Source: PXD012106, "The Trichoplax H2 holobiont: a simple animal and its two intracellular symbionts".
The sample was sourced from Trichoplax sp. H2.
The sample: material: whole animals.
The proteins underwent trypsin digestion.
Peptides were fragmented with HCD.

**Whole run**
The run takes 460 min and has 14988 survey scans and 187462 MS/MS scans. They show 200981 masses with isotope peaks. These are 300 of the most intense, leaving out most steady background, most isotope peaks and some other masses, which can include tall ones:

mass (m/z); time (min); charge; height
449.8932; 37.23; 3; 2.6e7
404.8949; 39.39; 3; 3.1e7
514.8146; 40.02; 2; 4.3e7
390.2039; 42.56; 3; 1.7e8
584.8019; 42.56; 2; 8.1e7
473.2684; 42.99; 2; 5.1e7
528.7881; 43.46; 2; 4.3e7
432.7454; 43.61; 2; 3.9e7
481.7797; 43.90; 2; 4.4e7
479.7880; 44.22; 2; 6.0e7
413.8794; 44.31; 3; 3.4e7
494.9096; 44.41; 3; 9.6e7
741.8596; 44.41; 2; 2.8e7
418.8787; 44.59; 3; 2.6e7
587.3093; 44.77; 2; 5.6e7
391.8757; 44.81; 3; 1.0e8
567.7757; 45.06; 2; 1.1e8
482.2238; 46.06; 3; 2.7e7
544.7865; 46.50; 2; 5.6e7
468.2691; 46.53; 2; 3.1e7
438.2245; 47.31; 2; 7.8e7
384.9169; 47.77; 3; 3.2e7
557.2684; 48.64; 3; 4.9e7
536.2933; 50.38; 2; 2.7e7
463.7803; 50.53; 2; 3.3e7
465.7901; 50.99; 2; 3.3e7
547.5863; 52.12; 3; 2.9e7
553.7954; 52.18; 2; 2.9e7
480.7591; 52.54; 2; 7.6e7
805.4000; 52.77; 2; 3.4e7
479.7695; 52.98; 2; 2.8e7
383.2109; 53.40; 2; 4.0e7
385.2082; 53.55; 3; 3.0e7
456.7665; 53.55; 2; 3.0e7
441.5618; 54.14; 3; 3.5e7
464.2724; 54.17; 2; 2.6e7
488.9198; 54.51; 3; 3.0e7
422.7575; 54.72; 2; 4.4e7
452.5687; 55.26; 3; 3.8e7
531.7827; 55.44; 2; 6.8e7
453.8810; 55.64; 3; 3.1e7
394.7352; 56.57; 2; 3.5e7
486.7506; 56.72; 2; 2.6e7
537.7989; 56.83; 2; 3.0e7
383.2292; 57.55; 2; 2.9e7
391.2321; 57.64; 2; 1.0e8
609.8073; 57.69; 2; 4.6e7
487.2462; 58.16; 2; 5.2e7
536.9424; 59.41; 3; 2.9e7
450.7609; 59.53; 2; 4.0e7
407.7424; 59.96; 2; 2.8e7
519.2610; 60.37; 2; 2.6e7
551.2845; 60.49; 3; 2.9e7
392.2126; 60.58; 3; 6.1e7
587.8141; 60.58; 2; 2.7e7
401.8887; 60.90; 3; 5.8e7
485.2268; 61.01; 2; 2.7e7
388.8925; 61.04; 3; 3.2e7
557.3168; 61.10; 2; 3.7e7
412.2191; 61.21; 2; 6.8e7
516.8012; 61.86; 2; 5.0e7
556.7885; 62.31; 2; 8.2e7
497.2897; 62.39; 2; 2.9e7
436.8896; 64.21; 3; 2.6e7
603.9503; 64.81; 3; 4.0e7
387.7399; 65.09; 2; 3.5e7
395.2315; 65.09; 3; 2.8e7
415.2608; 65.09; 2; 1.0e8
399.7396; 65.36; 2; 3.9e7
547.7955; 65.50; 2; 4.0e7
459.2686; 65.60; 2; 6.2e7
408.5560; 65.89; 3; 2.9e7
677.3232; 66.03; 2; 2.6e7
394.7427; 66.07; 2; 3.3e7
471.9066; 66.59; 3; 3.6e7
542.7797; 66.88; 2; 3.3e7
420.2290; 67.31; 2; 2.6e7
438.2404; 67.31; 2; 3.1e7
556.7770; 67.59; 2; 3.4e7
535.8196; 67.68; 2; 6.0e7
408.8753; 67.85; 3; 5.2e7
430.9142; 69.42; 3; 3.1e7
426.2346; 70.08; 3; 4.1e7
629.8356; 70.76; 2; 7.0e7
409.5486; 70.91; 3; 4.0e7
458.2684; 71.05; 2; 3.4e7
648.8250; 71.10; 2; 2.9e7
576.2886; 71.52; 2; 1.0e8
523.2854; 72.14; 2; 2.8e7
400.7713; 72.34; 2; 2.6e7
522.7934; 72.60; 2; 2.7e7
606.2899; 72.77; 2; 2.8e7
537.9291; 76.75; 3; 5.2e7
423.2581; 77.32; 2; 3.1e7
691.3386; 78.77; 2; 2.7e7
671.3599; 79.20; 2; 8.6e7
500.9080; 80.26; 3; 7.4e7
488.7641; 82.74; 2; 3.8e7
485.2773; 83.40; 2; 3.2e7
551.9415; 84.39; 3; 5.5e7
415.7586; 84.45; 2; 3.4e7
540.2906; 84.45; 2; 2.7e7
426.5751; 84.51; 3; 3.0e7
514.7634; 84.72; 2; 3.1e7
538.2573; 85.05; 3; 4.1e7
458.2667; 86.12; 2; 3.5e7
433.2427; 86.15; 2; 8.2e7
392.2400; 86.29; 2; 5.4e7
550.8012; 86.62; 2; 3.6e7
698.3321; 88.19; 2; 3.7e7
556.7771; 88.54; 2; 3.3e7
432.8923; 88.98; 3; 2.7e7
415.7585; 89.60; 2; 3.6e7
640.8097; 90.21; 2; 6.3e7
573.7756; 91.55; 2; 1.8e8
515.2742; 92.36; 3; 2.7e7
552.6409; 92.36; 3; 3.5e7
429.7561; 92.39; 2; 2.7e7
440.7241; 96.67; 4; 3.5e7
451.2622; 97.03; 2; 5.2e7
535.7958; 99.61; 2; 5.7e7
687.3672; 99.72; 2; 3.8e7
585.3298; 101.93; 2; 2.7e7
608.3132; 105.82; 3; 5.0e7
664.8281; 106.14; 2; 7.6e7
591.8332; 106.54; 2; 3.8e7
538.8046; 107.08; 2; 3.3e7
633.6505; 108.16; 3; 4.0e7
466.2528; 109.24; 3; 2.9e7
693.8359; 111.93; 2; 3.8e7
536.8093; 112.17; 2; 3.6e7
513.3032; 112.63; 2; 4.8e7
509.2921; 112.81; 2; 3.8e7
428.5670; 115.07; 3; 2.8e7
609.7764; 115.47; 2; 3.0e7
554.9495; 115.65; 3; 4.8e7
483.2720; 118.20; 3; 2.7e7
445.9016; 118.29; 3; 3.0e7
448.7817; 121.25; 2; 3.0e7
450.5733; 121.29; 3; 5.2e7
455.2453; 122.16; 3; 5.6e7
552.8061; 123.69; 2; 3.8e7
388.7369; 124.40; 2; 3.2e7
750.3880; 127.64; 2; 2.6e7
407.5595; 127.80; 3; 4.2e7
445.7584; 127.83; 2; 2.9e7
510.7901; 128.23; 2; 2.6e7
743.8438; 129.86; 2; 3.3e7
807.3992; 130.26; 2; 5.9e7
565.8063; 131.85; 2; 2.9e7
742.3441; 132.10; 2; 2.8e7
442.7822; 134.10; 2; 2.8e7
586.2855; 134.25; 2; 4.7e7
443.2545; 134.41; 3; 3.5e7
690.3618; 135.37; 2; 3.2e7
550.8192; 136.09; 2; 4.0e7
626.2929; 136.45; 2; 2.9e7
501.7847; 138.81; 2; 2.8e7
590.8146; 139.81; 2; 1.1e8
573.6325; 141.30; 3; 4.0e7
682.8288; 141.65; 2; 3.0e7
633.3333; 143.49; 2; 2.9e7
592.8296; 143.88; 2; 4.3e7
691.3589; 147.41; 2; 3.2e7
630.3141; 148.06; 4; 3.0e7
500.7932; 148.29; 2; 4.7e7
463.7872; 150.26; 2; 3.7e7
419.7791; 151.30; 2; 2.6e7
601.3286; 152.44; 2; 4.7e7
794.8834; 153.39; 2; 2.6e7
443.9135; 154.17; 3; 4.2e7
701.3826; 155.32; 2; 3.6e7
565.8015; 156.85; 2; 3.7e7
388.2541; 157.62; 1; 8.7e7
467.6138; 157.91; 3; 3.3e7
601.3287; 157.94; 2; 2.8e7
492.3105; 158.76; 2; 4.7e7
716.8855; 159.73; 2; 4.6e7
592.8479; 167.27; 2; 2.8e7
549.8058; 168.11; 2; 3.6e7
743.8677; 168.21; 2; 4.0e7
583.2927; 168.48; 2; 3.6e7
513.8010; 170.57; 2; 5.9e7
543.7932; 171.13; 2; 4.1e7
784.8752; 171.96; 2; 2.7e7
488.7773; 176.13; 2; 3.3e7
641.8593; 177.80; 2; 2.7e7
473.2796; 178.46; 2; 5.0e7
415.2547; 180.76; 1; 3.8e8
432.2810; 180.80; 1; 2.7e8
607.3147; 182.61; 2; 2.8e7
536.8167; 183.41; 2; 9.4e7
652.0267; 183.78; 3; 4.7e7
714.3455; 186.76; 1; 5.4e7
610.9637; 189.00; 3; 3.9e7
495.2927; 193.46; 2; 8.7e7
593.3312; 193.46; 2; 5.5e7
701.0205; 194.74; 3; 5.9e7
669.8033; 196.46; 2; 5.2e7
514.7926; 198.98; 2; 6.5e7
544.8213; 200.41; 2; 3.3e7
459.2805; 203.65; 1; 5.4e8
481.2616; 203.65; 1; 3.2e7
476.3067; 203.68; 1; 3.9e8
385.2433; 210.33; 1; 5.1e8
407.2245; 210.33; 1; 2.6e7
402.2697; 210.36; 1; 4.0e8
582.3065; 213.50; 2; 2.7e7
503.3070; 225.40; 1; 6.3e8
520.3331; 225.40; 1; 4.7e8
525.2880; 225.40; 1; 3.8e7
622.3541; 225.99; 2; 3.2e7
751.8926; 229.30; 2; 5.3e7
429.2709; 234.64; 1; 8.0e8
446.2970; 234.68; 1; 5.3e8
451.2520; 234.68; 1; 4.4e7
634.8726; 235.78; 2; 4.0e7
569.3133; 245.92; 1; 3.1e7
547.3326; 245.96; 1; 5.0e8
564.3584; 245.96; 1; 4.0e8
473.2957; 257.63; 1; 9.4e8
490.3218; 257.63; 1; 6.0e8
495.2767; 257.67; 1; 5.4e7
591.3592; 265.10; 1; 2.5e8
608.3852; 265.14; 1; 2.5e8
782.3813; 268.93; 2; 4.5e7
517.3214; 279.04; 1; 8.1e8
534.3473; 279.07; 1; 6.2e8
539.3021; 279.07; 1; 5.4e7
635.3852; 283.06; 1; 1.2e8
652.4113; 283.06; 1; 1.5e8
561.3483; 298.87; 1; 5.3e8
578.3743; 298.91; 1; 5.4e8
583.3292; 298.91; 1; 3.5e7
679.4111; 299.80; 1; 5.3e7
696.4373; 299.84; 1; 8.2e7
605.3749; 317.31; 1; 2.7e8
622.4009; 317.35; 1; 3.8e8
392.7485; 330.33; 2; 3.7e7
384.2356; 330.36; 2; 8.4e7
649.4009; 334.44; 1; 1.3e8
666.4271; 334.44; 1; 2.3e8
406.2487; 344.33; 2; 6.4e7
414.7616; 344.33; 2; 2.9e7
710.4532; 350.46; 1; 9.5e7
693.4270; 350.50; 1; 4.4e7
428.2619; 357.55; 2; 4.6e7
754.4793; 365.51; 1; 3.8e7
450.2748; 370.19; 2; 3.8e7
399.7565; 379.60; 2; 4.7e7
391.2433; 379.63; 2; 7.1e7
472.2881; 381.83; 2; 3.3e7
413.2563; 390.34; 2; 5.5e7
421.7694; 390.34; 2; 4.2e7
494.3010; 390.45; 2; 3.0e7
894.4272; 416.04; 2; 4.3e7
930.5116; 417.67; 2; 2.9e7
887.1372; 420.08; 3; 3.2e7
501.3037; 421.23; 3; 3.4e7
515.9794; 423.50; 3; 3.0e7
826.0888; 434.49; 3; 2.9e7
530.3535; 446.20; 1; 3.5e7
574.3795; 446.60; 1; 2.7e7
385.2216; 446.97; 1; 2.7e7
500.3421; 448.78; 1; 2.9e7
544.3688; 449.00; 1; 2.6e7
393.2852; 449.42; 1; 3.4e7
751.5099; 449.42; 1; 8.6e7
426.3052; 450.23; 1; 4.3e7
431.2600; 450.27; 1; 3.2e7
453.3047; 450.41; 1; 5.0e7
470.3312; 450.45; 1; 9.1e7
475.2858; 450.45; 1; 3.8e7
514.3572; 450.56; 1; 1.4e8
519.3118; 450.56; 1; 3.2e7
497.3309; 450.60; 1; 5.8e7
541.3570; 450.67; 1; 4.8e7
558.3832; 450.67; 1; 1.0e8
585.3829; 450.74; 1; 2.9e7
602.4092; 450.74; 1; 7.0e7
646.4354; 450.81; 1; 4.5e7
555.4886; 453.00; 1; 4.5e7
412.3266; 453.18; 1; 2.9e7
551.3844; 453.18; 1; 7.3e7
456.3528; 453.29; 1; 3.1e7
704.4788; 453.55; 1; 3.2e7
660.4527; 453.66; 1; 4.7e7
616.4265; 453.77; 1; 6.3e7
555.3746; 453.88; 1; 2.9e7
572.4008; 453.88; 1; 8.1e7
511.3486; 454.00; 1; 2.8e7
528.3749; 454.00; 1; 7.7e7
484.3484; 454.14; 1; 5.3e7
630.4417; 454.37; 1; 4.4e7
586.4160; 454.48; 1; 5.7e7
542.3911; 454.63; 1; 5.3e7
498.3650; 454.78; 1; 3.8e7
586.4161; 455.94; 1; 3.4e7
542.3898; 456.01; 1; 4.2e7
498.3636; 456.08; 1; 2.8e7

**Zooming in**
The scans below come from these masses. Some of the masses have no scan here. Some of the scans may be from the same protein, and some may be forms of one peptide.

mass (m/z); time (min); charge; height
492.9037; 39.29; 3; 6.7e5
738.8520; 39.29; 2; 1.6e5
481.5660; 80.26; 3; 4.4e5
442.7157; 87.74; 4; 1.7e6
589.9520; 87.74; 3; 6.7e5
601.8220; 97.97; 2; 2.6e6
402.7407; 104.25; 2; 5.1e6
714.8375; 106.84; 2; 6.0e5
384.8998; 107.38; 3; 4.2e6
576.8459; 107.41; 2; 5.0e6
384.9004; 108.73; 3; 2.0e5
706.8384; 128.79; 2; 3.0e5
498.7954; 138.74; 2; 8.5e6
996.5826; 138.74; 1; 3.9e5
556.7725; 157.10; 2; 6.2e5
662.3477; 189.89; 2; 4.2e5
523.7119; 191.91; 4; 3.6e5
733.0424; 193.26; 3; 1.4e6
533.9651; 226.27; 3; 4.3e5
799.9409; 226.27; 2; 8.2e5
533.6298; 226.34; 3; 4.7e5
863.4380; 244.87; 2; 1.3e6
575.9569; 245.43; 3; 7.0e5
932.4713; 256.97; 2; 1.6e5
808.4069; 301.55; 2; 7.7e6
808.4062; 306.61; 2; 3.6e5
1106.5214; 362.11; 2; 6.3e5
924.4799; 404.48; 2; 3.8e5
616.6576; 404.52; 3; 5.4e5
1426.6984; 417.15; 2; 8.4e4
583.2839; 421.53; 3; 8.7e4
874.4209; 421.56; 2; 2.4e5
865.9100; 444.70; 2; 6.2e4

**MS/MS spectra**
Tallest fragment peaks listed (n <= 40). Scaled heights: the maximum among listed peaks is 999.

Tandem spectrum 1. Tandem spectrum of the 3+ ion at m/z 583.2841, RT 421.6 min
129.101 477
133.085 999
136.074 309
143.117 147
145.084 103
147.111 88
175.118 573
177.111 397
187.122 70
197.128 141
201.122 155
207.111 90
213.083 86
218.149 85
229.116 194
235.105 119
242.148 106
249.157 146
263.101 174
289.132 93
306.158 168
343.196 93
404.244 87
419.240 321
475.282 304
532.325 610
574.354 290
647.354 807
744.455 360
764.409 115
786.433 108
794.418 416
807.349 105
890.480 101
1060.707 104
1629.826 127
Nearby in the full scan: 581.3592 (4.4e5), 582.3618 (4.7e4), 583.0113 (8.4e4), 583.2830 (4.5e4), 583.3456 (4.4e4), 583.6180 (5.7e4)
Assignments: 175.118 [y1], 306.158 [y2], 419.240 [y3], 532.325 [y4], 647.354 [y5], 794.418 [y6], 242.148 [b2], 343.196 [b3], 807.349 [b7], 289.132 [y2-NH3]
Best candidate: QITSFDDFFDLIMR
Probability correct: 99%

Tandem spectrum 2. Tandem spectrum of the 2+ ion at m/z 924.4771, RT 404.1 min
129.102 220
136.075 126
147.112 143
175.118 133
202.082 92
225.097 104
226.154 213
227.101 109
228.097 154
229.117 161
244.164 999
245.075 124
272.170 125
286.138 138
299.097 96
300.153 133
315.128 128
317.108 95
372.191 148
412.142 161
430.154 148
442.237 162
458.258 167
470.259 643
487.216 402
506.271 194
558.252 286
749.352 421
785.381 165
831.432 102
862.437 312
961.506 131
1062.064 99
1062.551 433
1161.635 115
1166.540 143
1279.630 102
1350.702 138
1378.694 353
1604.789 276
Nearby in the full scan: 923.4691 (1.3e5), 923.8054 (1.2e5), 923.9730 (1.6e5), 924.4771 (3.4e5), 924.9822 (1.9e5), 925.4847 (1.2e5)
Assignments: 147.112 [y1], 244.164 [y2], 470.259 [y4], 442.237 [b4], 831.432 [b7], 1166.540 [b10], 1279.630 [b11], 1378.694 [b12], 1604.789 [b14], 129.102 [y1-H2O], 226.154 [y2-H2O], 1350.702 [a12], 286.138 [internal GLD], 136.075 [Y immonium]
Best candidate: RGLDELFGYDLVPEPK
Probability correct: 90%

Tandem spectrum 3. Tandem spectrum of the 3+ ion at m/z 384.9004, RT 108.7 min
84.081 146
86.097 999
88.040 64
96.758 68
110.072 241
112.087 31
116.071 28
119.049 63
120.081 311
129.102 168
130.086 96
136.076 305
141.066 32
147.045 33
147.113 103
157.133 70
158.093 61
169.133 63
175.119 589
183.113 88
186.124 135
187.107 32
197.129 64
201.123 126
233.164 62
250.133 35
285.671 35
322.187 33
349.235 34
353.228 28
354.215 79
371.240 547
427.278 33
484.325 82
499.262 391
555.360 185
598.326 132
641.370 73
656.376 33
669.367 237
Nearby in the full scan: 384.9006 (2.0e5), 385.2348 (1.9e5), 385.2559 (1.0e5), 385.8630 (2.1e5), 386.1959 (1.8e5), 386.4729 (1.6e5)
Assignments: 175.119 [y1], 371.240 [y3], 186.124 [y3^2], 484.325 [y4], 555.360 [y5], 499.262 [b4], 250.133 [b4^2], 598.326 [b5], 669.367 [b6], 158.093 [y1-NH3], 353.228 [y3-H2O], 354.215 [y3-NH3], 641.370 [a6], 169.133 [internal PV-CO], 197.129 [internal PV], 86.097 [L/I immonium], 88.040 [D immonium], 112.087 [R-NH3 immonium]
Best candidate: RLNDVAIPVR
Probability correct: 99%

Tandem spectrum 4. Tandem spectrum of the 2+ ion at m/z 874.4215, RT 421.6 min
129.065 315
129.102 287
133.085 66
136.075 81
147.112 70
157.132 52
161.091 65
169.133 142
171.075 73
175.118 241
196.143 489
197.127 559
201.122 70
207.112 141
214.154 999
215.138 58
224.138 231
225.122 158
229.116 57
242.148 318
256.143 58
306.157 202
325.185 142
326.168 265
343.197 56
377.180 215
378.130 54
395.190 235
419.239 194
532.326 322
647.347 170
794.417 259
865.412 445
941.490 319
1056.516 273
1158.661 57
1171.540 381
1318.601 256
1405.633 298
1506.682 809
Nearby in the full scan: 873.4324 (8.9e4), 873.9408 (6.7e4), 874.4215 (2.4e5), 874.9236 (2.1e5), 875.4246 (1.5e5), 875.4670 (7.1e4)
The same neutral mass as scan 1, in a different charge state and at about the same time. Shared peaks include scan 1's b2, b3, y1, y2, y3, y4, y5 and y6.
Assignments: 175.118 [y1], 306.157 [y2], 419.239 [y3], 532.326 [y4], 647.347 [y5], 794.417 [y6], 941.490 [y7], 1056.516 [y8], 1171.540 [y9], 1318.601 [y10], 1405.633 [y11], 1506.682 [y12], 242.148 [b2], 343.197 [b3], 224.138 [b2-H2O], 225.122 [b2-NH3], 325.185 [b3-H2O], 326.168 [b3-NH3], 214.154 [a2], 865.412 [parent-H2O^2], 197.127 [internal IT-H2O], 201.122 [internal DL-CO], 215.138 [internal IT], 229.116 [internal DL], 378.130 [internal FDD]
Best candidate: QITSFDDFFDLIMR
Probability correct: 99%

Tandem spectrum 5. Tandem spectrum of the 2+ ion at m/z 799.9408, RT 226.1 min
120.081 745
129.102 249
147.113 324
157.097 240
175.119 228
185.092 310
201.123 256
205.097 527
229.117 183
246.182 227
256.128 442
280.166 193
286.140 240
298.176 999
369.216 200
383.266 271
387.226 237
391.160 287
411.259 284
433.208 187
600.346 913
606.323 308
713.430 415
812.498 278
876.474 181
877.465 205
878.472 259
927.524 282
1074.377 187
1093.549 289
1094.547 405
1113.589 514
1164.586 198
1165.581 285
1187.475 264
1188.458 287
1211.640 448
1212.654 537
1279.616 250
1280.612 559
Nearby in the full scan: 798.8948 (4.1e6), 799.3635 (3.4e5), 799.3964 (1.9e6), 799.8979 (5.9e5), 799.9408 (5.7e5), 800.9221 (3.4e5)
Assignments: 175.119 [y1], 600.346 [y5], 713.430 [y6], 812.498 [y7], 927.524 [y8], 1113.589 [y10], 1212.654 [y11], 387.226 [b4], 256.128 [b3-H2O], 369.216 [b4-H2O], 280.166 [internal PVT-H2O], 286.140 [internal VDA], 298.176 [internal PVT], 411.259 [internal LPVT]
Best candidate: VSSIVDADVLPVTQR
Probability correct: 99%

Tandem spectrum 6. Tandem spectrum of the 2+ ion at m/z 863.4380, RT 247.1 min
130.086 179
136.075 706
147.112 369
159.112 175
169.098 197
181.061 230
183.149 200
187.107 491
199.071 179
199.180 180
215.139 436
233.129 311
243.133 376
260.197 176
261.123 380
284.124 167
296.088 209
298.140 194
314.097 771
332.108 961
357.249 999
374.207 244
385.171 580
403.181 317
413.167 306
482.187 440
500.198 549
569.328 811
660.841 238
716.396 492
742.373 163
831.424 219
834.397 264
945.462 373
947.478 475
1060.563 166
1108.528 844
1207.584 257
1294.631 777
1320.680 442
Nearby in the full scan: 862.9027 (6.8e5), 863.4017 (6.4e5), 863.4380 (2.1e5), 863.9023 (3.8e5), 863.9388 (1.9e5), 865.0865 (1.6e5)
Assignments: 834.397 [y7], 947.478 [y8], 1060.563 [y9], 1320.680 [y11], 660.841 [y11^2], 742.373 [y12^2], 243.133 [b2], 215.139 [a2], 374.207 [internal IYP], 136.075 [Y immonium]
Best candidate: EIYPYILDQTSEVR
Probability correct: 90%
Probable co-eluting peptide: ESDVSVYNDFPDPIK/2 at m/z 862.90, with 147.112 [y1], 260.197 [y2], 332.108 [b3], 357.249 [y3], 569.328 [y5], 716.396 [y6], 831.424 [y7], 945.462 [y8], 1108.528 [y9], 1294.631 [y11]

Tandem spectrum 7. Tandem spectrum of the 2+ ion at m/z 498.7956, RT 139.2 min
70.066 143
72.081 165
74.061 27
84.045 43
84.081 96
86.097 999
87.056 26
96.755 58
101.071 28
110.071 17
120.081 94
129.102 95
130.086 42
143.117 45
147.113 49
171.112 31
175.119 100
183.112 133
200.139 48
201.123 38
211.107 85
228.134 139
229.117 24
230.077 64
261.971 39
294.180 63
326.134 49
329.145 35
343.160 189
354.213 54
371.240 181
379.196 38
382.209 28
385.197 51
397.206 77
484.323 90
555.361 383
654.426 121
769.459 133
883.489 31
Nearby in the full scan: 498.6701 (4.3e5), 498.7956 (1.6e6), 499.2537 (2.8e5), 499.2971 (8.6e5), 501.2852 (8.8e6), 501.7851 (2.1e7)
Relative to scan 3, this peptide measures about 156.10 Da lighter. Recurring here: scan 3's y1, y3, y4 and y5. Moved by the same mass: that scan's b4 to 343.160 (b3 here).
Assignments: 175.119 [y1], 371.240 [y3], 484.323 [y4], 555.361 [y5], 654.426 [y6], 769.459 [y7], 883.489 [y8], 228.134 [b2], 343.160 [b3], 354.213 [y3-NH3], 211.107 [b2-NH3], 326.134 [b3-NH3], 200.139 [a2], 143.117 [internal VA-CO], 171.112 [internal VA], 230.077 [internal ND], 329.145 [internal NDV], 70.066 [P immonium], 72.081 [V immonium], 86.097 [L/I immonium], 87.056 [N immonium]
Best candidate: LNDVAIPVR
Probability correct: 99%

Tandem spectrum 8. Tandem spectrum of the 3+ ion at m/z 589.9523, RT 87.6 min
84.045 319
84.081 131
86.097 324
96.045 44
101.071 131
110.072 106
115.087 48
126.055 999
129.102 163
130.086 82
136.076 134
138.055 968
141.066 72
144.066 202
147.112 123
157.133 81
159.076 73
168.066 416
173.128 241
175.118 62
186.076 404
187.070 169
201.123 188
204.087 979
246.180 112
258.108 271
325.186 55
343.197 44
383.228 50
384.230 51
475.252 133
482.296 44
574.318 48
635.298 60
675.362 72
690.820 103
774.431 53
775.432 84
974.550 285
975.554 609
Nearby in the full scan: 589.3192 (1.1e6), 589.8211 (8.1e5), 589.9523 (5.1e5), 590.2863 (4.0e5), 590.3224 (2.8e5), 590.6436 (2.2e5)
Assignments: 147.112 [y1], 635.298 [y12^2], 187.070 [b2], 258.108 [b3], 129.102 [y1-H2O], 130.086 [y1-NH3], 690.820 [y13-NH3^2], 159.076 [a2], 84.045 [E-H2O immonium], 84.081 [K-NH3 immonium], 86.097 [L/I immonium], 101.071 [Q immonium], 110.072 [H immonium]
Best candidate: ADALQAGASQFEHSAHK
Probability correct: 90%

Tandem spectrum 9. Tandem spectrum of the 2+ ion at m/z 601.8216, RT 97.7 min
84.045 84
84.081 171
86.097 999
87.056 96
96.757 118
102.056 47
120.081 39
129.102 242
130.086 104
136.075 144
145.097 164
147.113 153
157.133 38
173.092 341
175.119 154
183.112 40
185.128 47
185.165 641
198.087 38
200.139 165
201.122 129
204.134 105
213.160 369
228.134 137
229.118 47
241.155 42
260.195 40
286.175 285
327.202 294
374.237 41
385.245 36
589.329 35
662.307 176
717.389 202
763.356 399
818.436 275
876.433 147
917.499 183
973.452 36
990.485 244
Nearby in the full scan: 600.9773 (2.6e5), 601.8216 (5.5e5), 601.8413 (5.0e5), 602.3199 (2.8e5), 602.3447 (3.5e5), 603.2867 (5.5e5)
Assignments: 175.119 [y1], 662.307 [y5], 763.356 [y6], 876.433 [y7], 990.485 [y8], 213.160 [b2], 327.202 [b3], 973.452 [y8-NH3], 185.165 [a2], 200.139 [internal LN-CO], 228.134 [internal LN], 84.045 [E-H2O immonium], 86.097 [L/I immonium], 87.056 [N immonium], 102.056 [E immonium]
Best candidate: VLNLTTEQER
Probability correct: 99%

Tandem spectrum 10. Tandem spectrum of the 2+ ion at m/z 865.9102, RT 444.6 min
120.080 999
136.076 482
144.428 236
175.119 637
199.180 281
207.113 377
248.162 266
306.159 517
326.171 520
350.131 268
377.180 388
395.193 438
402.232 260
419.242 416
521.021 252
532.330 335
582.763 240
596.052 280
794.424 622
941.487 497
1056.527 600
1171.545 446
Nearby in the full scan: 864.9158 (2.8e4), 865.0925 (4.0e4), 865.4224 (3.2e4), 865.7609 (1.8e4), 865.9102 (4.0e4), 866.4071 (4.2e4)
Relative to scan 4, the neutral mass is about 17.02 Da lighter. Shared peaks include that scan's y1, y2, y3, y4, y6, y7, y8 and y9. Shifted by that mass: scan 4's b3 to 326.171.
Assignments: 175.119 [y1], 306.159 [y2], 419.242 [y3], 532.330 [y4], 794.424 [y6], 941.487 [y7], 1056.527 [y8], 1171.545 [y9], 326.171 [b3], 207.113 [b2-H2O], 395.193 [b4-H2O], 120.080 [F immonium]
Best candidate: [Gln->pyro-Glu]-QITSFDDFFDLIMR
Probability correct: 99%

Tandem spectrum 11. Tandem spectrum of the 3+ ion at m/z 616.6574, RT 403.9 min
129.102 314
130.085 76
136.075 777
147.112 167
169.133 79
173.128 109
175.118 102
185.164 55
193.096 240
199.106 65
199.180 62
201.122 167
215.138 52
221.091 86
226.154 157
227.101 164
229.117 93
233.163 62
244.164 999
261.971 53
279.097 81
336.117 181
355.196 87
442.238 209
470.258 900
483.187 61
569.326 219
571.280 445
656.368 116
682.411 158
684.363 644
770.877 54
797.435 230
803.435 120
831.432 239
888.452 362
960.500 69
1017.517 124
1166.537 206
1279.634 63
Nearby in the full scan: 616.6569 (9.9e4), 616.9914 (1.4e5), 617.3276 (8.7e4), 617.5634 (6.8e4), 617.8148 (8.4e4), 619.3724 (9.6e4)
The same neutral mass as scan 2, at another charge and at about the same time. The peaks in common include scan 2's b4, b7, b10, b11, y1, y2 and y4.
Assignments: 147.112 [y1], 244.164 [y2], 470.258 [y4], 569.326 [y5], 682.411 [y6], 797.435 [y7], 960.500 [y8], 1017.517 [y9], 442.238 [b4], 571.280 [b5], 684.363 [b6], 831.432 [b7], 888.452 [b8], 1166.537 [b10], 1279.634 [b11], 129.102 [y1-H2O], 130.085 [y1-NH3], 226.154 [y2-H2O], 355.196 [y3-H2O], 656.368 [a6], 803.435 [a7], 193.096 [internal GY-CO], 199.106 [internal PE-CO], 201.122 [internal LD-CO], 221.091 [internal GY], 227.101 [internal PE], 229.117 [internal LD], 279.097 [internal YD], 336.117 [internal GYD], 483.187 [internal FGYD], 136.075 [Y immonium]
Best candidate: RGLDELFGYDLVPEPK
Probability correct: 99%

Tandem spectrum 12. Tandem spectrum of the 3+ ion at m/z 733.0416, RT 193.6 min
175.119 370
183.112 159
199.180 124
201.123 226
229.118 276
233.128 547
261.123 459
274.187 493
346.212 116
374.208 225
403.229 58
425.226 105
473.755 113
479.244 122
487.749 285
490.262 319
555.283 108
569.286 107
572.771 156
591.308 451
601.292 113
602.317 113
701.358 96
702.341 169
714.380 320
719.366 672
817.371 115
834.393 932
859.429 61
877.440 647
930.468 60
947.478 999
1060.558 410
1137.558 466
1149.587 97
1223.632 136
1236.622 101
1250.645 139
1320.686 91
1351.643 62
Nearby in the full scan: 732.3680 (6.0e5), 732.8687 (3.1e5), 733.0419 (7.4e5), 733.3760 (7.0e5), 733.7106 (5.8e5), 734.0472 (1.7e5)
Relative to scan 6, this peptide measures about 471.24 Da heavier. Shared peaks include scan 6's y7, y8, y9 and y11. Shifted by that mass: scan 6's b2 to 714.380 (b7 here).
Assignments: 175.119 [y1], 274.187 [y2], 403.229 [y3], 490.262 [y4], 591.308 [y5], 719.366 [y6], 834.393 [y7], 947.478 [y8], 1060.558 [y9], 1223.632 [y10], 1320.686 [y11], 601.292 [b6], 714.380 [b7], 877.440 [b8], 487.749 [b9^2], 1137.558 [b10], 569.286 [b10^2], 1250.645 [b11], 701.358 [y6-H2O], 702.341 [y6-NH3], 817.371 [y7-NH3], 859.429 [b8-H2O], 201.123 [internal LD-CO], 229.118 [internal LD], 233.128 [internal YP-CO], 261.123 [internal YP], 374.208 [internal IYP], 602.317 [internal PYILD]
Best candidate: AGTNKEIYPYILDQTSEVR
Probability correct: 99%

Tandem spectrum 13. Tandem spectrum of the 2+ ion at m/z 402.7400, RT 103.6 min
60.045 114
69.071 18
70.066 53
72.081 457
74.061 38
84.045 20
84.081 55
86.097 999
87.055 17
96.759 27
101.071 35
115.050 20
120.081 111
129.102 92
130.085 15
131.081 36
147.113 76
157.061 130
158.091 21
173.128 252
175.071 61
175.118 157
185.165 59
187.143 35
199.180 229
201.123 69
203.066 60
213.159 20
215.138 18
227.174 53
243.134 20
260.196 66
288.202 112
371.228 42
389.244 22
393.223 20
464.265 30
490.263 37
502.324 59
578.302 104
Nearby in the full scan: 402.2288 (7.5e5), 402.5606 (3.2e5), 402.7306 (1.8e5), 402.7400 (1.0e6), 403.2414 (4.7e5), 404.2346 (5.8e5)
Assignments: 175.118 [y1], 393.223 [y3], 578.302 [y5], 227.174 [b2], 158.091 [y1-NH3], 199.180 [a2], 86.097 [L/I immonium], 87.055 [N immonium], 120.081 [F immonium]
Best candidate: ILNAAFR
Probability correct: 85%

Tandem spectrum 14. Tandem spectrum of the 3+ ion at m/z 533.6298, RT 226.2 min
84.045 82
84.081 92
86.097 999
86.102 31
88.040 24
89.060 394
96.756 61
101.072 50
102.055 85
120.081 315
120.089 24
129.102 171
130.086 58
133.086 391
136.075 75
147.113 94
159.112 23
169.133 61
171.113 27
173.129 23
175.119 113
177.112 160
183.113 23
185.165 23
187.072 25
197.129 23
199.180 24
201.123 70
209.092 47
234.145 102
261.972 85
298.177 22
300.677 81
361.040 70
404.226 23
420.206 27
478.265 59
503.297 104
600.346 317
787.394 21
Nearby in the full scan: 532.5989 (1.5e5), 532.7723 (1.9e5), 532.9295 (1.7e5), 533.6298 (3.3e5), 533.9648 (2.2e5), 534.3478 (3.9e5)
Assignments: 175.119 [y1], 404.226 [y3], 503.297 [y4], 600.346 [y5], 300.677 [y5^2], 159.112 [a2], 298.177 [internal PVT], 84.045 [Q-NH3 immonium], 86.097 [L/I immonium], 88.040 [D immonium], 101.072 [Q immonium]
Best candidate: VSSIVDADVLPVTQR
Probability correct: 90%

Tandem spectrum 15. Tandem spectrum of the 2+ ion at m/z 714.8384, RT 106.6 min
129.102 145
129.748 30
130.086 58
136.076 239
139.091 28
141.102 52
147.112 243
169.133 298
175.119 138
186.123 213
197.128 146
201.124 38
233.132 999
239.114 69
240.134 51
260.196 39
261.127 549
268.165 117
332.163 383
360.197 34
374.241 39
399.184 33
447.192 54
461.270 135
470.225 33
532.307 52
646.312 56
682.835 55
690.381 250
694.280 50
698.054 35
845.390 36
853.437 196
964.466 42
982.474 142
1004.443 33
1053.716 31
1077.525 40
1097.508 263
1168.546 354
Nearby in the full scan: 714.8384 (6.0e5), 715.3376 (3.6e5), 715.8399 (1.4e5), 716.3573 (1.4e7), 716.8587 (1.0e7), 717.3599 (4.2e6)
Assignments: 147.112 [y1], 260.196 [y2], 374.241 [y3], 461.270 [y4], 532.307 [y5], 690.381 [y7], 853.437 [y8], 982.474 [y9], 1097.508 [y10], 1168.546 [y11], 261.127 [b2], 332.163 [b3], 447.192 [b4], 129.102 [y1-H2O], 130.086 [y1-NH3], 964.466 [y9-H2O], 197.128 [b2-CH4SO], 268.165 [b3-CH4SO], 233.132 [a2], 682.835 [parent-CH4SO^2], 136.076 [Y immonium]
Best candidate: M[Oxidation]LADEYGTASNIK
Probability correct: 99%

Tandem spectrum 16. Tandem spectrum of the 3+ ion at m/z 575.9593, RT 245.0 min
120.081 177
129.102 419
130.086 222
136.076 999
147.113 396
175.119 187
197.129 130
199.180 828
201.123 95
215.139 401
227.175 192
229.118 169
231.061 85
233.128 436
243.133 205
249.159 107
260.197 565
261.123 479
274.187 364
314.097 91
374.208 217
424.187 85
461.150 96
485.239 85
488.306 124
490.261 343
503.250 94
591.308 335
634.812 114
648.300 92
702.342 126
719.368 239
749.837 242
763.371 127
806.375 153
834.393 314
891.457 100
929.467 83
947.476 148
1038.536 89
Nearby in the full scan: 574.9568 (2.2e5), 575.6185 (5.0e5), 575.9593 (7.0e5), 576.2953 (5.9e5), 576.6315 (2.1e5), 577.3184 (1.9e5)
The same neutral mass as scan 6, at another charge, but 2 min earlier. Shared peaks include scan 6's b2, y7 and y8.
Assignments: 175.119 [y1], 274.187 [y2], 490.261 [y4], 591.308 [y5], 719.368 [y6], 834.393 [y7], 947.476 [y8], 243.133 [b2], 503.250 [b4], 702.342 [y6-NH3], 929.467 [y8-H2O], 485.239 [b4-H2O], 648.300 [b5-H2O], 215.139 [a2], 199.180 [internal IL-CO], 201.123 [internal LD-CO], 227.175 [internal IL], 229.118 [internal LD], 233.128 [internal YP-CO], 261.123 [internal YP], 374.208 [internal IYP], 424.187 [internal YPY], 136.076 [Y immonium]
Best candidate: EIYPYILDQTSEVR
Probability correct: 99%

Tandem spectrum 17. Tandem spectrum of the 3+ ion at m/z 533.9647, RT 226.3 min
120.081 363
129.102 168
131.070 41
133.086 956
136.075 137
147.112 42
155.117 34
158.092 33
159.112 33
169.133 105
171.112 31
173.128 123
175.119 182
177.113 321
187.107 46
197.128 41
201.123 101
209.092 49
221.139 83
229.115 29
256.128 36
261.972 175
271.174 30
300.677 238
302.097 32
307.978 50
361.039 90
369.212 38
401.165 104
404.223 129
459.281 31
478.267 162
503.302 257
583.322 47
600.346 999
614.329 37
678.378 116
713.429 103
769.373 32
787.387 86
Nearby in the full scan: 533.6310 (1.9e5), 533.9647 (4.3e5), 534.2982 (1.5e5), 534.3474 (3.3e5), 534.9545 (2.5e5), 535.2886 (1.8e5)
Assignments: 175.119 [y1], 404.223 [y3], 600.346 [y5], 300.677 [y5^2], 713.429 [y6], 187.107 [b2], 787.387 [b8], 158.092 [y1-NH3], 583.322 [y5-NH3], 256.128 [b3-H2O], 369.212 [b4-H2O], 769.373 [b8-H2O], 159.112 [a2], 302.097 [internal DAD], 401.165 [internal VDAD]
Best candidate: VSSIVDADVLPVTQR at M+1
Probability correct: 99%

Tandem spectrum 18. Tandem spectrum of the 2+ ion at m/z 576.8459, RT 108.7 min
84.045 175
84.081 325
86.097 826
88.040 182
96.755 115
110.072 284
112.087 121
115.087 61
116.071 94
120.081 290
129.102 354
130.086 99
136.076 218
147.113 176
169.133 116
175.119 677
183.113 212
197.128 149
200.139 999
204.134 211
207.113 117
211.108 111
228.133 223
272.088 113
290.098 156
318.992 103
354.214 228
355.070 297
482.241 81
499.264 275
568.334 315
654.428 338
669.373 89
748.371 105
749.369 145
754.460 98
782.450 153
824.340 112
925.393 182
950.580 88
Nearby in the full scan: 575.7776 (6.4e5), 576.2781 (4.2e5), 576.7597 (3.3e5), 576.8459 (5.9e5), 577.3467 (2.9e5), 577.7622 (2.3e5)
Same neutral mass as scan 3, in a different charge state and at about the same time. The peaks in common include that scan's b4, b6 and y1.
Assignments: 175.119 [y1], 654.428 [y6], 499.264 [b4], 669.373 [b6], 782.450 [b7], 354.214 [y3-NH3], 482.241 [b4-NH3], 754.460 [a7], 568.334 [parent-NH3^2], 86.097 [L/I immonium], 88.040 [D immonium], 112.087 [R-NH3 immonium]
Best candidate: RLNDVAIPVR
Probability correct: 90%

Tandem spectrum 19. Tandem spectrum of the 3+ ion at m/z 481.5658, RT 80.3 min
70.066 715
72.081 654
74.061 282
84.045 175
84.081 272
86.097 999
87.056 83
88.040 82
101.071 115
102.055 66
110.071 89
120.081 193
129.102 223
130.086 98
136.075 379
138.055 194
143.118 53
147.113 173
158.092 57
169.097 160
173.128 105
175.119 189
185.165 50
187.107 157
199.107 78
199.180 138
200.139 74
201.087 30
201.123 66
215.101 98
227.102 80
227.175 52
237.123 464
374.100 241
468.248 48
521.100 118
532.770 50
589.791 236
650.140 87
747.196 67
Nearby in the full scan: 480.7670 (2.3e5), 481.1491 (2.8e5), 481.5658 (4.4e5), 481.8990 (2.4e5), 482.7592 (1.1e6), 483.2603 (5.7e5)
Assignments: 175.119 [y1], 468.248 [y7^2], 532.770 [y8^2], 589.791 [y9^2], 158.092 [y1-NH3], 74.061 [a1], 237.123 [a2], 173.128 [internal TV-CO], 199.107 [internal PT], 201.123 [internal TV], 70.066 [P immonium], 72.081 [V immonium], 84.045 [E-H2O immonium], 87.056 [N immonium], 102.055 [E immonium], 120.081 [F immonium], 136.075 [Y immonium]
Best candidate: TYNERPTVFC[Carbamidomethyl]R
Probability correct: 90%

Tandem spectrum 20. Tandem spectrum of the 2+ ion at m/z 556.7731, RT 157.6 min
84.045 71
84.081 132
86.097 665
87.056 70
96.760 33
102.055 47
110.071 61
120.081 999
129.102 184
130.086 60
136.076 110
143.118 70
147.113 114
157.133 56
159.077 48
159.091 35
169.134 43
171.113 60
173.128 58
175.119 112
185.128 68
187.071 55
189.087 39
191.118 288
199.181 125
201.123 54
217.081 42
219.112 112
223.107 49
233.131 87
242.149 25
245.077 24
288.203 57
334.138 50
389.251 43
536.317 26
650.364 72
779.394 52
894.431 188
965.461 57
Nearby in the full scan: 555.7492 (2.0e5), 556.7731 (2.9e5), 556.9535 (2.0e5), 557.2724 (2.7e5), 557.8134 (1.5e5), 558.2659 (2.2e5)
Assignments: 175.119 [y1], 288.203 [y2], 389.251 [y3], 536.317 [y4], 650.364 [y5], 779.394 [y6], 894.431 [y7], 965.461 [y8], 219.112 [b2], 334.138 [b3], 191.118 [a2], 159.077 [internal AD-CO], 187.071 [internal AD], 217.081 [internal DE-CO], 245.077 [internal DE], 84.045 [E-H2O immonium], 86.097 [L/I immonium], 87.056 [N immonium], 102.055 [E immonium], 120.081 [F immonium]
Best candidate: FADENFTLR
Probability correct: 99%

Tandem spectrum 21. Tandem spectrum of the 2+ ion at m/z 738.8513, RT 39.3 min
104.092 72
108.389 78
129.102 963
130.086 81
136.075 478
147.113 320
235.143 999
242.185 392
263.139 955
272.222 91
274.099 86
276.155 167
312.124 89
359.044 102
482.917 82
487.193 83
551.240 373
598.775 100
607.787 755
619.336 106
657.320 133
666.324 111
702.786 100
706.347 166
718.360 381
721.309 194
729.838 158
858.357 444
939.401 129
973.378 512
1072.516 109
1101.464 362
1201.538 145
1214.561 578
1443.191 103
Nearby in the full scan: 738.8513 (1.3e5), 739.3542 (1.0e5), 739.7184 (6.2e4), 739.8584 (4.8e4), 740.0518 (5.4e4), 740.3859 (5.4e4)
Assignments: 147.113 [y1], 276.155 [y2], 721.309 [y6], 858.357 [y7], 973.378 [y8], 487.193 [y8^2], 1101.464 [y9], 551.240 [y9^2], 1214.561 [y10], 607.787 [y10^2], 657.320 [y11^2], 263.139 [b2], 619.336 [b5], 1072.516 [b9], 1201.538 [b10], 129.102 [y1-H2O], 130.086 [y1-NH3], 598.775 [y10-H2O^2], 235.143 [a2], 729.838 [parent-H2O^2], 242.185 [internal LK], 136.075 [Y immonium]
Best candidate: YVLKDHSNDEEK
Probability correct: 99%

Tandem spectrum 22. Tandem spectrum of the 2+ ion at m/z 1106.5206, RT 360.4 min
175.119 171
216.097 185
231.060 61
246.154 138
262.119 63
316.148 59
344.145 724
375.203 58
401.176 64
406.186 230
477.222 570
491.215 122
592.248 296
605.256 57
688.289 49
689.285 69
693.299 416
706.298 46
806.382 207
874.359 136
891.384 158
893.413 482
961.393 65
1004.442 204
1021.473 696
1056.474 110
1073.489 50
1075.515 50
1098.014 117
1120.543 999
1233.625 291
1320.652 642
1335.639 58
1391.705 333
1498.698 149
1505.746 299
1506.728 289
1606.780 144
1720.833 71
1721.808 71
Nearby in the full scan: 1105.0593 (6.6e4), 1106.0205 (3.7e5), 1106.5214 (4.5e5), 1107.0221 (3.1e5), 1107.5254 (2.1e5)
Assignments: nothing assigned
Best candidate: unassigned

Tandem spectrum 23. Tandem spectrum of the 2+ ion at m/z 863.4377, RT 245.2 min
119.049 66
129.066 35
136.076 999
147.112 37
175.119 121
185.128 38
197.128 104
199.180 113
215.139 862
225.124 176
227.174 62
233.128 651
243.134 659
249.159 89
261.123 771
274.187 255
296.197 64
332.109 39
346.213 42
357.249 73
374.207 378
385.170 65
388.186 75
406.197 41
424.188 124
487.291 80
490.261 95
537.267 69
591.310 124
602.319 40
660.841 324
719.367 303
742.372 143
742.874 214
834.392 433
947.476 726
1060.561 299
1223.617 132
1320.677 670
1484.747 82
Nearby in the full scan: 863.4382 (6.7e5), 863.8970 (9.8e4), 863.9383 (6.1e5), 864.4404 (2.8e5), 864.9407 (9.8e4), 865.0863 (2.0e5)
The same precursor as scan 6, but 2 min earlier. Shared peaks include scan 6's b2, y7, y8, y9, y11, y11^2 and y12^2.
Assignments: 175.119 [y1], 274.187 [y2], 490.261 [y4], 591.310 [y5], 719.367 [y6], 834.392 [y7], 947.476 [y8], 1060.561 [y9], 1223.617 [y10], 1320.677 [y11], 660.841 [y11^2], 742.372 [y12^2], 243.134 [b2], 406.197 [b3], 225.124 [b2-H2O], 388.186 [b3-H2O], 215.139 [a2], 199.180 [internal IL-CO], 227.174 [internal IL], 233.128 [internal YP-CO], 261.123 [internal YP], 374.207 [internal IYP], 424.188 [internal YPY], 487.291 [internal PYIL], 537.267 [internal IYPY], 602.319 [internal PYILD], 136.076 [Y immonium], 742.874 [y12^2+i]
Best candidate: EIYPYILDQTSEVR
Probability correct: 99%

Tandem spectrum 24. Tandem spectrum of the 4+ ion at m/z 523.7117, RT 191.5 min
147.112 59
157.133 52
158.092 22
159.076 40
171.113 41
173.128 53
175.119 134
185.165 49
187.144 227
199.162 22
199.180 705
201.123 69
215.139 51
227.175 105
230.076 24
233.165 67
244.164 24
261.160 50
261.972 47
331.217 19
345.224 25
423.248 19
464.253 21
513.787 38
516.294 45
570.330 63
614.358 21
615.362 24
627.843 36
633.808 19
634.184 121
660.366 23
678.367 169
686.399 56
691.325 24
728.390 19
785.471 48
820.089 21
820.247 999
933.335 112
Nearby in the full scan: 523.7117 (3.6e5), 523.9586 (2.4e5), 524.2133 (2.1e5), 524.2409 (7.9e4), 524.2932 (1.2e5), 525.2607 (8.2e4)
Assignments: nothing assigned
Best candidate: no reliable match

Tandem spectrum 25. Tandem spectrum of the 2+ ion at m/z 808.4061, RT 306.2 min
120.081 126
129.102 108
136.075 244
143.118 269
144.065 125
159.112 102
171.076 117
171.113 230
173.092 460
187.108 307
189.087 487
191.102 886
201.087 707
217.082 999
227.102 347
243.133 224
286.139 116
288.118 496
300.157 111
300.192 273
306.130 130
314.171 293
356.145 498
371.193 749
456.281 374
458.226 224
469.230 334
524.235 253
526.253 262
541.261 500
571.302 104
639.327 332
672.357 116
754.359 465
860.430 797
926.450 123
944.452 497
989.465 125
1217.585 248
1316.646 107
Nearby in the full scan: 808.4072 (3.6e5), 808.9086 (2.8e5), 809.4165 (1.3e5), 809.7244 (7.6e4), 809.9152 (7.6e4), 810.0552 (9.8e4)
Assignments: 191.102 [y2], 306.130 [y3], 944.452 [y9], 201.087 [b2], 314.171 [b3], 371.193 [b4], 672.357 [b7], 288.118 [y3-H2O], 458.226 [y5-H2O], 926.450 [y9-H2O], 173.092 [a2], 286.139 [internal STP], 300.157 [internal ELG], 356.145 [internal PEE], 469.230 [internal PEEL], 526.253 [internal PEELG]
Best candidate: AELGISTPEELGIDTA
Probability correct: 90%

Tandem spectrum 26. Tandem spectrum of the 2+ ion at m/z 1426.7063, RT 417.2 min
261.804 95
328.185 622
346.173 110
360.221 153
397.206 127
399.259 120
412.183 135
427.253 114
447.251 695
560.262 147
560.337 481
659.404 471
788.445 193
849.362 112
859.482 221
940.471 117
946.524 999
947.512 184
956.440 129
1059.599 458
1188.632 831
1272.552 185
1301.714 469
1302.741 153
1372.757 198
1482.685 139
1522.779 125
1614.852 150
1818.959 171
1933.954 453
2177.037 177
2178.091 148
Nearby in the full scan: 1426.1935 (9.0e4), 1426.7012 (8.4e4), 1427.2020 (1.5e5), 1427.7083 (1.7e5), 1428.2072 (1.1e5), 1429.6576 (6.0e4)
Assignments: 360.221 [y3], 447.251 [y4], 560.337 [y5], 659.404 [y6], 788.445 [y7], 859.482 [y8], 946.524 [y9], 1059.599 [y10], 1188.632 [y11], 1301.714 [y12], 1372.757 [y13], 1614.852 [y15], 1818.959 [y17], 328.185 [b3], 427.253 [b4], 399.259 [a4]
Best candidate: LVDVSYGGENGFNQAIELSAEVLSNVK
Probability correct: 90%

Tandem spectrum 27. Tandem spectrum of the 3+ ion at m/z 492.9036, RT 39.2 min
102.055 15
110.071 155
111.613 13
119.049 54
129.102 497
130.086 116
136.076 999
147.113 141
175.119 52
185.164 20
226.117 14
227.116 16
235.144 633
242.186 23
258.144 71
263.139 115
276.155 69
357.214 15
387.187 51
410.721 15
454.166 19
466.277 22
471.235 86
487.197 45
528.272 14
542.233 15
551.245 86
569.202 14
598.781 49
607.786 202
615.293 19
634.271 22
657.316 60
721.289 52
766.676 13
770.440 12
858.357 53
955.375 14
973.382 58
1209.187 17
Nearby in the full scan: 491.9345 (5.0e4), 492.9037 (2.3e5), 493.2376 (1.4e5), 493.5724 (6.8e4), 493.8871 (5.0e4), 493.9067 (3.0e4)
Same neutral mass as scan 21, in a different charge state and at about the same time. The peaks in common include scan 21's y1, y2, y7, y8, y8^2, y9^2, y10^2 and y11^2.
Assignments: 147.113 [y1], 276.155 [y2], 634.271 [y5], 721.289 [y6], 858.357 [y7], 973.382 [y8], 487.197 [y8^2], 551.245 [y9^2], 607.786 [y10^2], 657.316 [y11^2], 263.139 [b2], 129.102 [y1-H2O], 130.086 [y1-NH3], 258.144 [y2-H2O], 387.187 [y3-H2O], 955.375 [y8-H2O], 542.233 [y9-H2O^2], 598.781 [y10-H2O^2], 235.144 [a2], 242.186 [internal LK], 357.214 [internal LKD], 454.166 [internal DHSN], 102.055 [E immonium], 110.071 [H immonium], 136.076 [Y immonium]
Best candidate: YVLKDHSNDEEK
Probability correct: 99%

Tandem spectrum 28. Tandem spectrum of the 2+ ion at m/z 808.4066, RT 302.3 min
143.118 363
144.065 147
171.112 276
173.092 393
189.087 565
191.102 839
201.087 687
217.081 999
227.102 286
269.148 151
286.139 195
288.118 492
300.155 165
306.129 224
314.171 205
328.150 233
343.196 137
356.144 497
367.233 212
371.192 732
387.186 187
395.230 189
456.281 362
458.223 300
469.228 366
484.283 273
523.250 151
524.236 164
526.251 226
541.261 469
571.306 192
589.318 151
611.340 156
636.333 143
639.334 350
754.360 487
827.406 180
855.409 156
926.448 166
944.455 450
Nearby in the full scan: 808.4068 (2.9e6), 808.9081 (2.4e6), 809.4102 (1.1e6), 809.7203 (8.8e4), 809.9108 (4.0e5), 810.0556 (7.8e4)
Same precursor as scan 25, but 4 min earlier. The peaks in common include scan 25's b2, b3, b4, y2, y3 and y9.
Assignments: 191.102 [y2], 306.129 [y3], 589.318 [y6], 944.455 [y9], 201.087 [b2], 314.171 [b3], 371.192 [b4], 571.306 [b6], 288.118 [y3-H2O], 458.223 [y5-H2O], 926.448 [y9-H2O], 173.092 [a2], 343.196 [a4], 286.139 [internal STP], 300.155 [internal ELG], 328.150 [internal TPE], 356.144 [internal PEE], 387.186 [internal GIDT], 469.228 [internal PEEL], 526.251 [internal PEELG], 639.334 [internal PEELGI]
Best candidate: AELGISTPEELGIDTA
Probability correct: 99%

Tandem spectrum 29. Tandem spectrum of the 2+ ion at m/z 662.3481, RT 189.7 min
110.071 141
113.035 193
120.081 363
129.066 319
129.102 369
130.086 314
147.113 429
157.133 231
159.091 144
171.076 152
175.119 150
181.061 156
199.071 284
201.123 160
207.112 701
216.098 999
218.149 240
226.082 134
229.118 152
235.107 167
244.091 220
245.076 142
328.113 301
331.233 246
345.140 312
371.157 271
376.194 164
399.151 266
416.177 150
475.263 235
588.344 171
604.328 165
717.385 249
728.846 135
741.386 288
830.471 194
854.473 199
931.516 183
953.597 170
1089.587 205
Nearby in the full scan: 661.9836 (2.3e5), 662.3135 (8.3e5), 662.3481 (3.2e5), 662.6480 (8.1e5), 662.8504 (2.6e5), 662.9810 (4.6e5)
Assignments: 175.119 [y1], 376.194 [y3], 475.263 [y4], 588.344 [y5], 717.385 [y6], 830.471 [y7], 931.516 [y8], 1089.587 [y10], 235.107 [b2], 207.112 [a2], 120.081 [F immonium]
Best candidate: SFGTTLEIVSNR
Probability correct: 99%

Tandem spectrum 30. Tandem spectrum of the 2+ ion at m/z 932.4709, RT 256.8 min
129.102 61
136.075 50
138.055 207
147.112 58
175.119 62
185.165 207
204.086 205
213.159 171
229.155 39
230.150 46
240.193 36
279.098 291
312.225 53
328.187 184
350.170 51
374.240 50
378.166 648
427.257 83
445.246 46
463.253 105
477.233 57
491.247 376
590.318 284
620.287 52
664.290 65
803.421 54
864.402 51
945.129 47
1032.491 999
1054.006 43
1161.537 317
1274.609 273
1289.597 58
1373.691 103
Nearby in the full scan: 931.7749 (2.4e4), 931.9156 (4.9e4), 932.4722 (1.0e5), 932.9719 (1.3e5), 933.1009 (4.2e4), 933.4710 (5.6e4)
Assignments: 175.119 [y1], 664.290 [y6], 864.402 [y8], 1032.491 [y10], 1161.537 [y11], 1274.609 [y12], 1373.691 [y13], 279.098 [b2], 378.166 [b3], 491.247 [b4], 590.318 [b5], 350.170 [a3], 463.253 [a4], 185.165 [internal VI-CO], 213.159 [internal VI], 312.225 [internal VIV], 328.187 [internal DVI], 427.257 [internal DVIV], 136.075 [Y immonium]
Best candidate: YDVIVIEPASIGDETSR
Probability correct: 99%

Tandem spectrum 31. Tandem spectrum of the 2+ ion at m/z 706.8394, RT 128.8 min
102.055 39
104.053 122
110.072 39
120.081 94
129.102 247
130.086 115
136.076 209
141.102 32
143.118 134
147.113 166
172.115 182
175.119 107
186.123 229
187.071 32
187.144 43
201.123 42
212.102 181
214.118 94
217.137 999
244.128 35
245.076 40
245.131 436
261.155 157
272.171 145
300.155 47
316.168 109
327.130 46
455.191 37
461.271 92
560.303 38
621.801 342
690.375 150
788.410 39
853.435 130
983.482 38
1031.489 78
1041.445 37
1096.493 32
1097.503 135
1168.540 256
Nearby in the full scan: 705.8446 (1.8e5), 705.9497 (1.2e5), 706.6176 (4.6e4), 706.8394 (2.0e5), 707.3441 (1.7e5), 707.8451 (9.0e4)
Compared with scan 15, the neutral mass is about 16.00 Da lighter. The peaks in common include that scan's y1, y4, y7, y8, y10 and y11. Moved by the same mass: scan 15's b2 to 245.131, b3 to 316.168.
Assignments: 147.113 [y1], 461.271 [y4], 690.375 [y7], 853.435 [y8], 1097.503 [y10], 1168.540 [y11], 245.131 [b2], 316.168 [b3], 129.102 [y1-H2O], 130.086 [y1-NH3], 217.137 [a2], 187.071 [internal AD], 245.076 [internal DE], 300.155 [internal LAD], 102.055 [E immonium], 104.053 [M immonium], 136.076 [Y immonium]
Best candidate: MLADEYGTASNIK
Probability correct: 98%

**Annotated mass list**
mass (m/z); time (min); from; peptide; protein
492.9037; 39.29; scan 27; YVLKDHSNDEEK; Eukaryotic peptide chain release factor subunit 1 (B3SBY1)
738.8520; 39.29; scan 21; YVLKDHSNDEEK; Eukaryotic peptide chain release factor subunit 1 (B3SBY1)
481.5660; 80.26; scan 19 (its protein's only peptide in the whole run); TYNERPTVFC[Carbamidomethyl]R; Peptidyl-prolyl cis-trans isomerase (B3RWE1) (rests on one peptide)
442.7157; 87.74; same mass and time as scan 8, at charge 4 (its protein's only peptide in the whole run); ADALQAGASQFEHSAHK; Vamp (B3RZP5) (rests on one peptide)
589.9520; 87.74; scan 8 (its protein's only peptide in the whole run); ADALQAGASQFEHSAHK; Vamp (B3RZP5) (rests on one peptide)
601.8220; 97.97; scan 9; VLNLTTEQER; Eukaryotic peptide chain release factor subunit 1 (B3SBY1)
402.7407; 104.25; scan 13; ILNAAFR; Cytochrome c oxidase subunit 5A, mitochondrial (B3RT21)
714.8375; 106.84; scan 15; M[Oxidation]LADEYGTASNIK; Eukaryotic peptide chain release factor subunit 1 (B3SBY1)
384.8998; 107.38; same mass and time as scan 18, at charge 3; RLNDVAIPVR; Cytochrome c oxidase subunit 5A, mitochondrial (B3RT21)
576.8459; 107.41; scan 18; RLNDVAIPVR; Cytochrome c oxidase subunit 5A, mitochondrial (B3RT21)
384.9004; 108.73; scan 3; RLNDVAIPVR; Cytochrome c oxidase subunit 5A, mitochondrial (B3RT21)
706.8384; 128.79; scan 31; MLADEYGTASNIK; Eukaryotic peptide chain release factor subunit 1 (B3SBY1)
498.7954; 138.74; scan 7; LNDVAIPVR; Cytochrome c oxidase subunit 5A, mitochondrial (B3RT21)
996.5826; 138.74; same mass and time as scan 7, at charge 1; LNDVAIPVR; Cytochrome c oxidase subunit 5A, mitochondrial (B3RT21)
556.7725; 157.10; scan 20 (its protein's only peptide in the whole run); FADENFTLR; Peptidyl-prolyl cis-trans isomerase E (B3S234) (rests on one peptide)
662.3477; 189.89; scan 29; SFGTTLEIVSNR; Eukaryotic peptide chain release factor subunit 1 (B3SBY1)
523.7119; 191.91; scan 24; unlabelled; -
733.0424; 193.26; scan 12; AGTNKEIYPYILDQTSEVR; Cytochrome c oxidase subunit 5A, mitochondrial (B3RT21)
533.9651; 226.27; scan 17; VSSIVDADVLPVTQR at M+1; Uncharacterized protein (B3RJG6)
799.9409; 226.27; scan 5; VSSIVDADVLPVTQR; Uncharacterized protein (B3RJG6)
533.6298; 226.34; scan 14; VSSIVDADVLPVTQR; Uncharacterized protein (B3RJG6)
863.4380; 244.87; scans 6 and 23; EIYPYILDQTSEVR; Cytochrome c oxidase subunit 5A, mitochondrial (B3RT21)
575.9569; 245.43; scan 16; EIYPYILDQTSEVR; Cytochrome c oxidase subunit 5A, mitochondrial (B3RT21)
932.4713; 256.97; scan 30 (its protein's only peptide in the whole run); YDVIVIEPASIGDETSR; Transmembrane protein 11, mitochondrial (B3RMS8) (rests on one peptide)
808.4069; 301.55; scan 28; AELGISTPEELGIDTA; Cytochrome c oxidase subunit 5A, mitochondrial (B3RT21)
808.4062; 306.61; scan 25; AELGISTPEELGIDTA; Cytochrome c oxidase subunit 5A, mitochondrial (B3RT21)
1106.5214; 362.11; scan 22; unlabelled; -
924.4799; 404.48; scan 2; RGLDELFGYDLVPEPK; Cytochrome c oxidase subunit 5A, mitochondrial (B3RT21)
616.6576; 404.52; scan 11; RGLDELFGYDLVPEPK; Cytochrome c oxidase subunit 5A, mitochondrial (B3RT21)
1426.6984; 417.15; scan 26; LVDVSYGGENGFNQAIELSAEVLSNVK; Eukaryotic peptide chain release factor subunit 1 (B3SBY1)
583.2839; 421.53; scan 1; QITSFDDFFDLIMR; Uncharacterized protein (B3RJG6)
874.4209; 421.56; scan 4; QITSFDDFFDLIMR; Uncharacterized protein (B3RJG6)
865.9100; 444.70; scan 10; [Gln->pyro-Glu]-QITSFDDFFDLIMR; Uncharacterized protein (B3RJG6)

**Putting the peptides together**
- Scans 1, 4, 5, 10, 14 and 17: 2 peptides of Uncharacterized protein (TRIADDRAFT_14573, B3RJG6, Trichoplax adhaerens). These scans cover residues 14-27 and 108-122 of its 217 residues.
- Scans 2, 3, 6, 7, 11, 12, 13, 16, 18, 23, 25 and 28: 7 peptides of Cytochrome c oxidase subunit 5A, mitochondrial (TRIADDRAFT_22356, B3RT21, Trichoplax adhaerens). These scans cover residues 26-48, 55-64 and 73-107 of its 107 residues.
- Scans 9, 15, 21, 26, 27, 29 and 31: 5 peptides of Eukaryotic peptide chain release factor subunit 1 (TRIADDRAFT_33020, B3SBY1, Trichoplax adhaerens). These scans cover residues 50-62, 252-278, 330-351 and 383-394 of its 435 residues.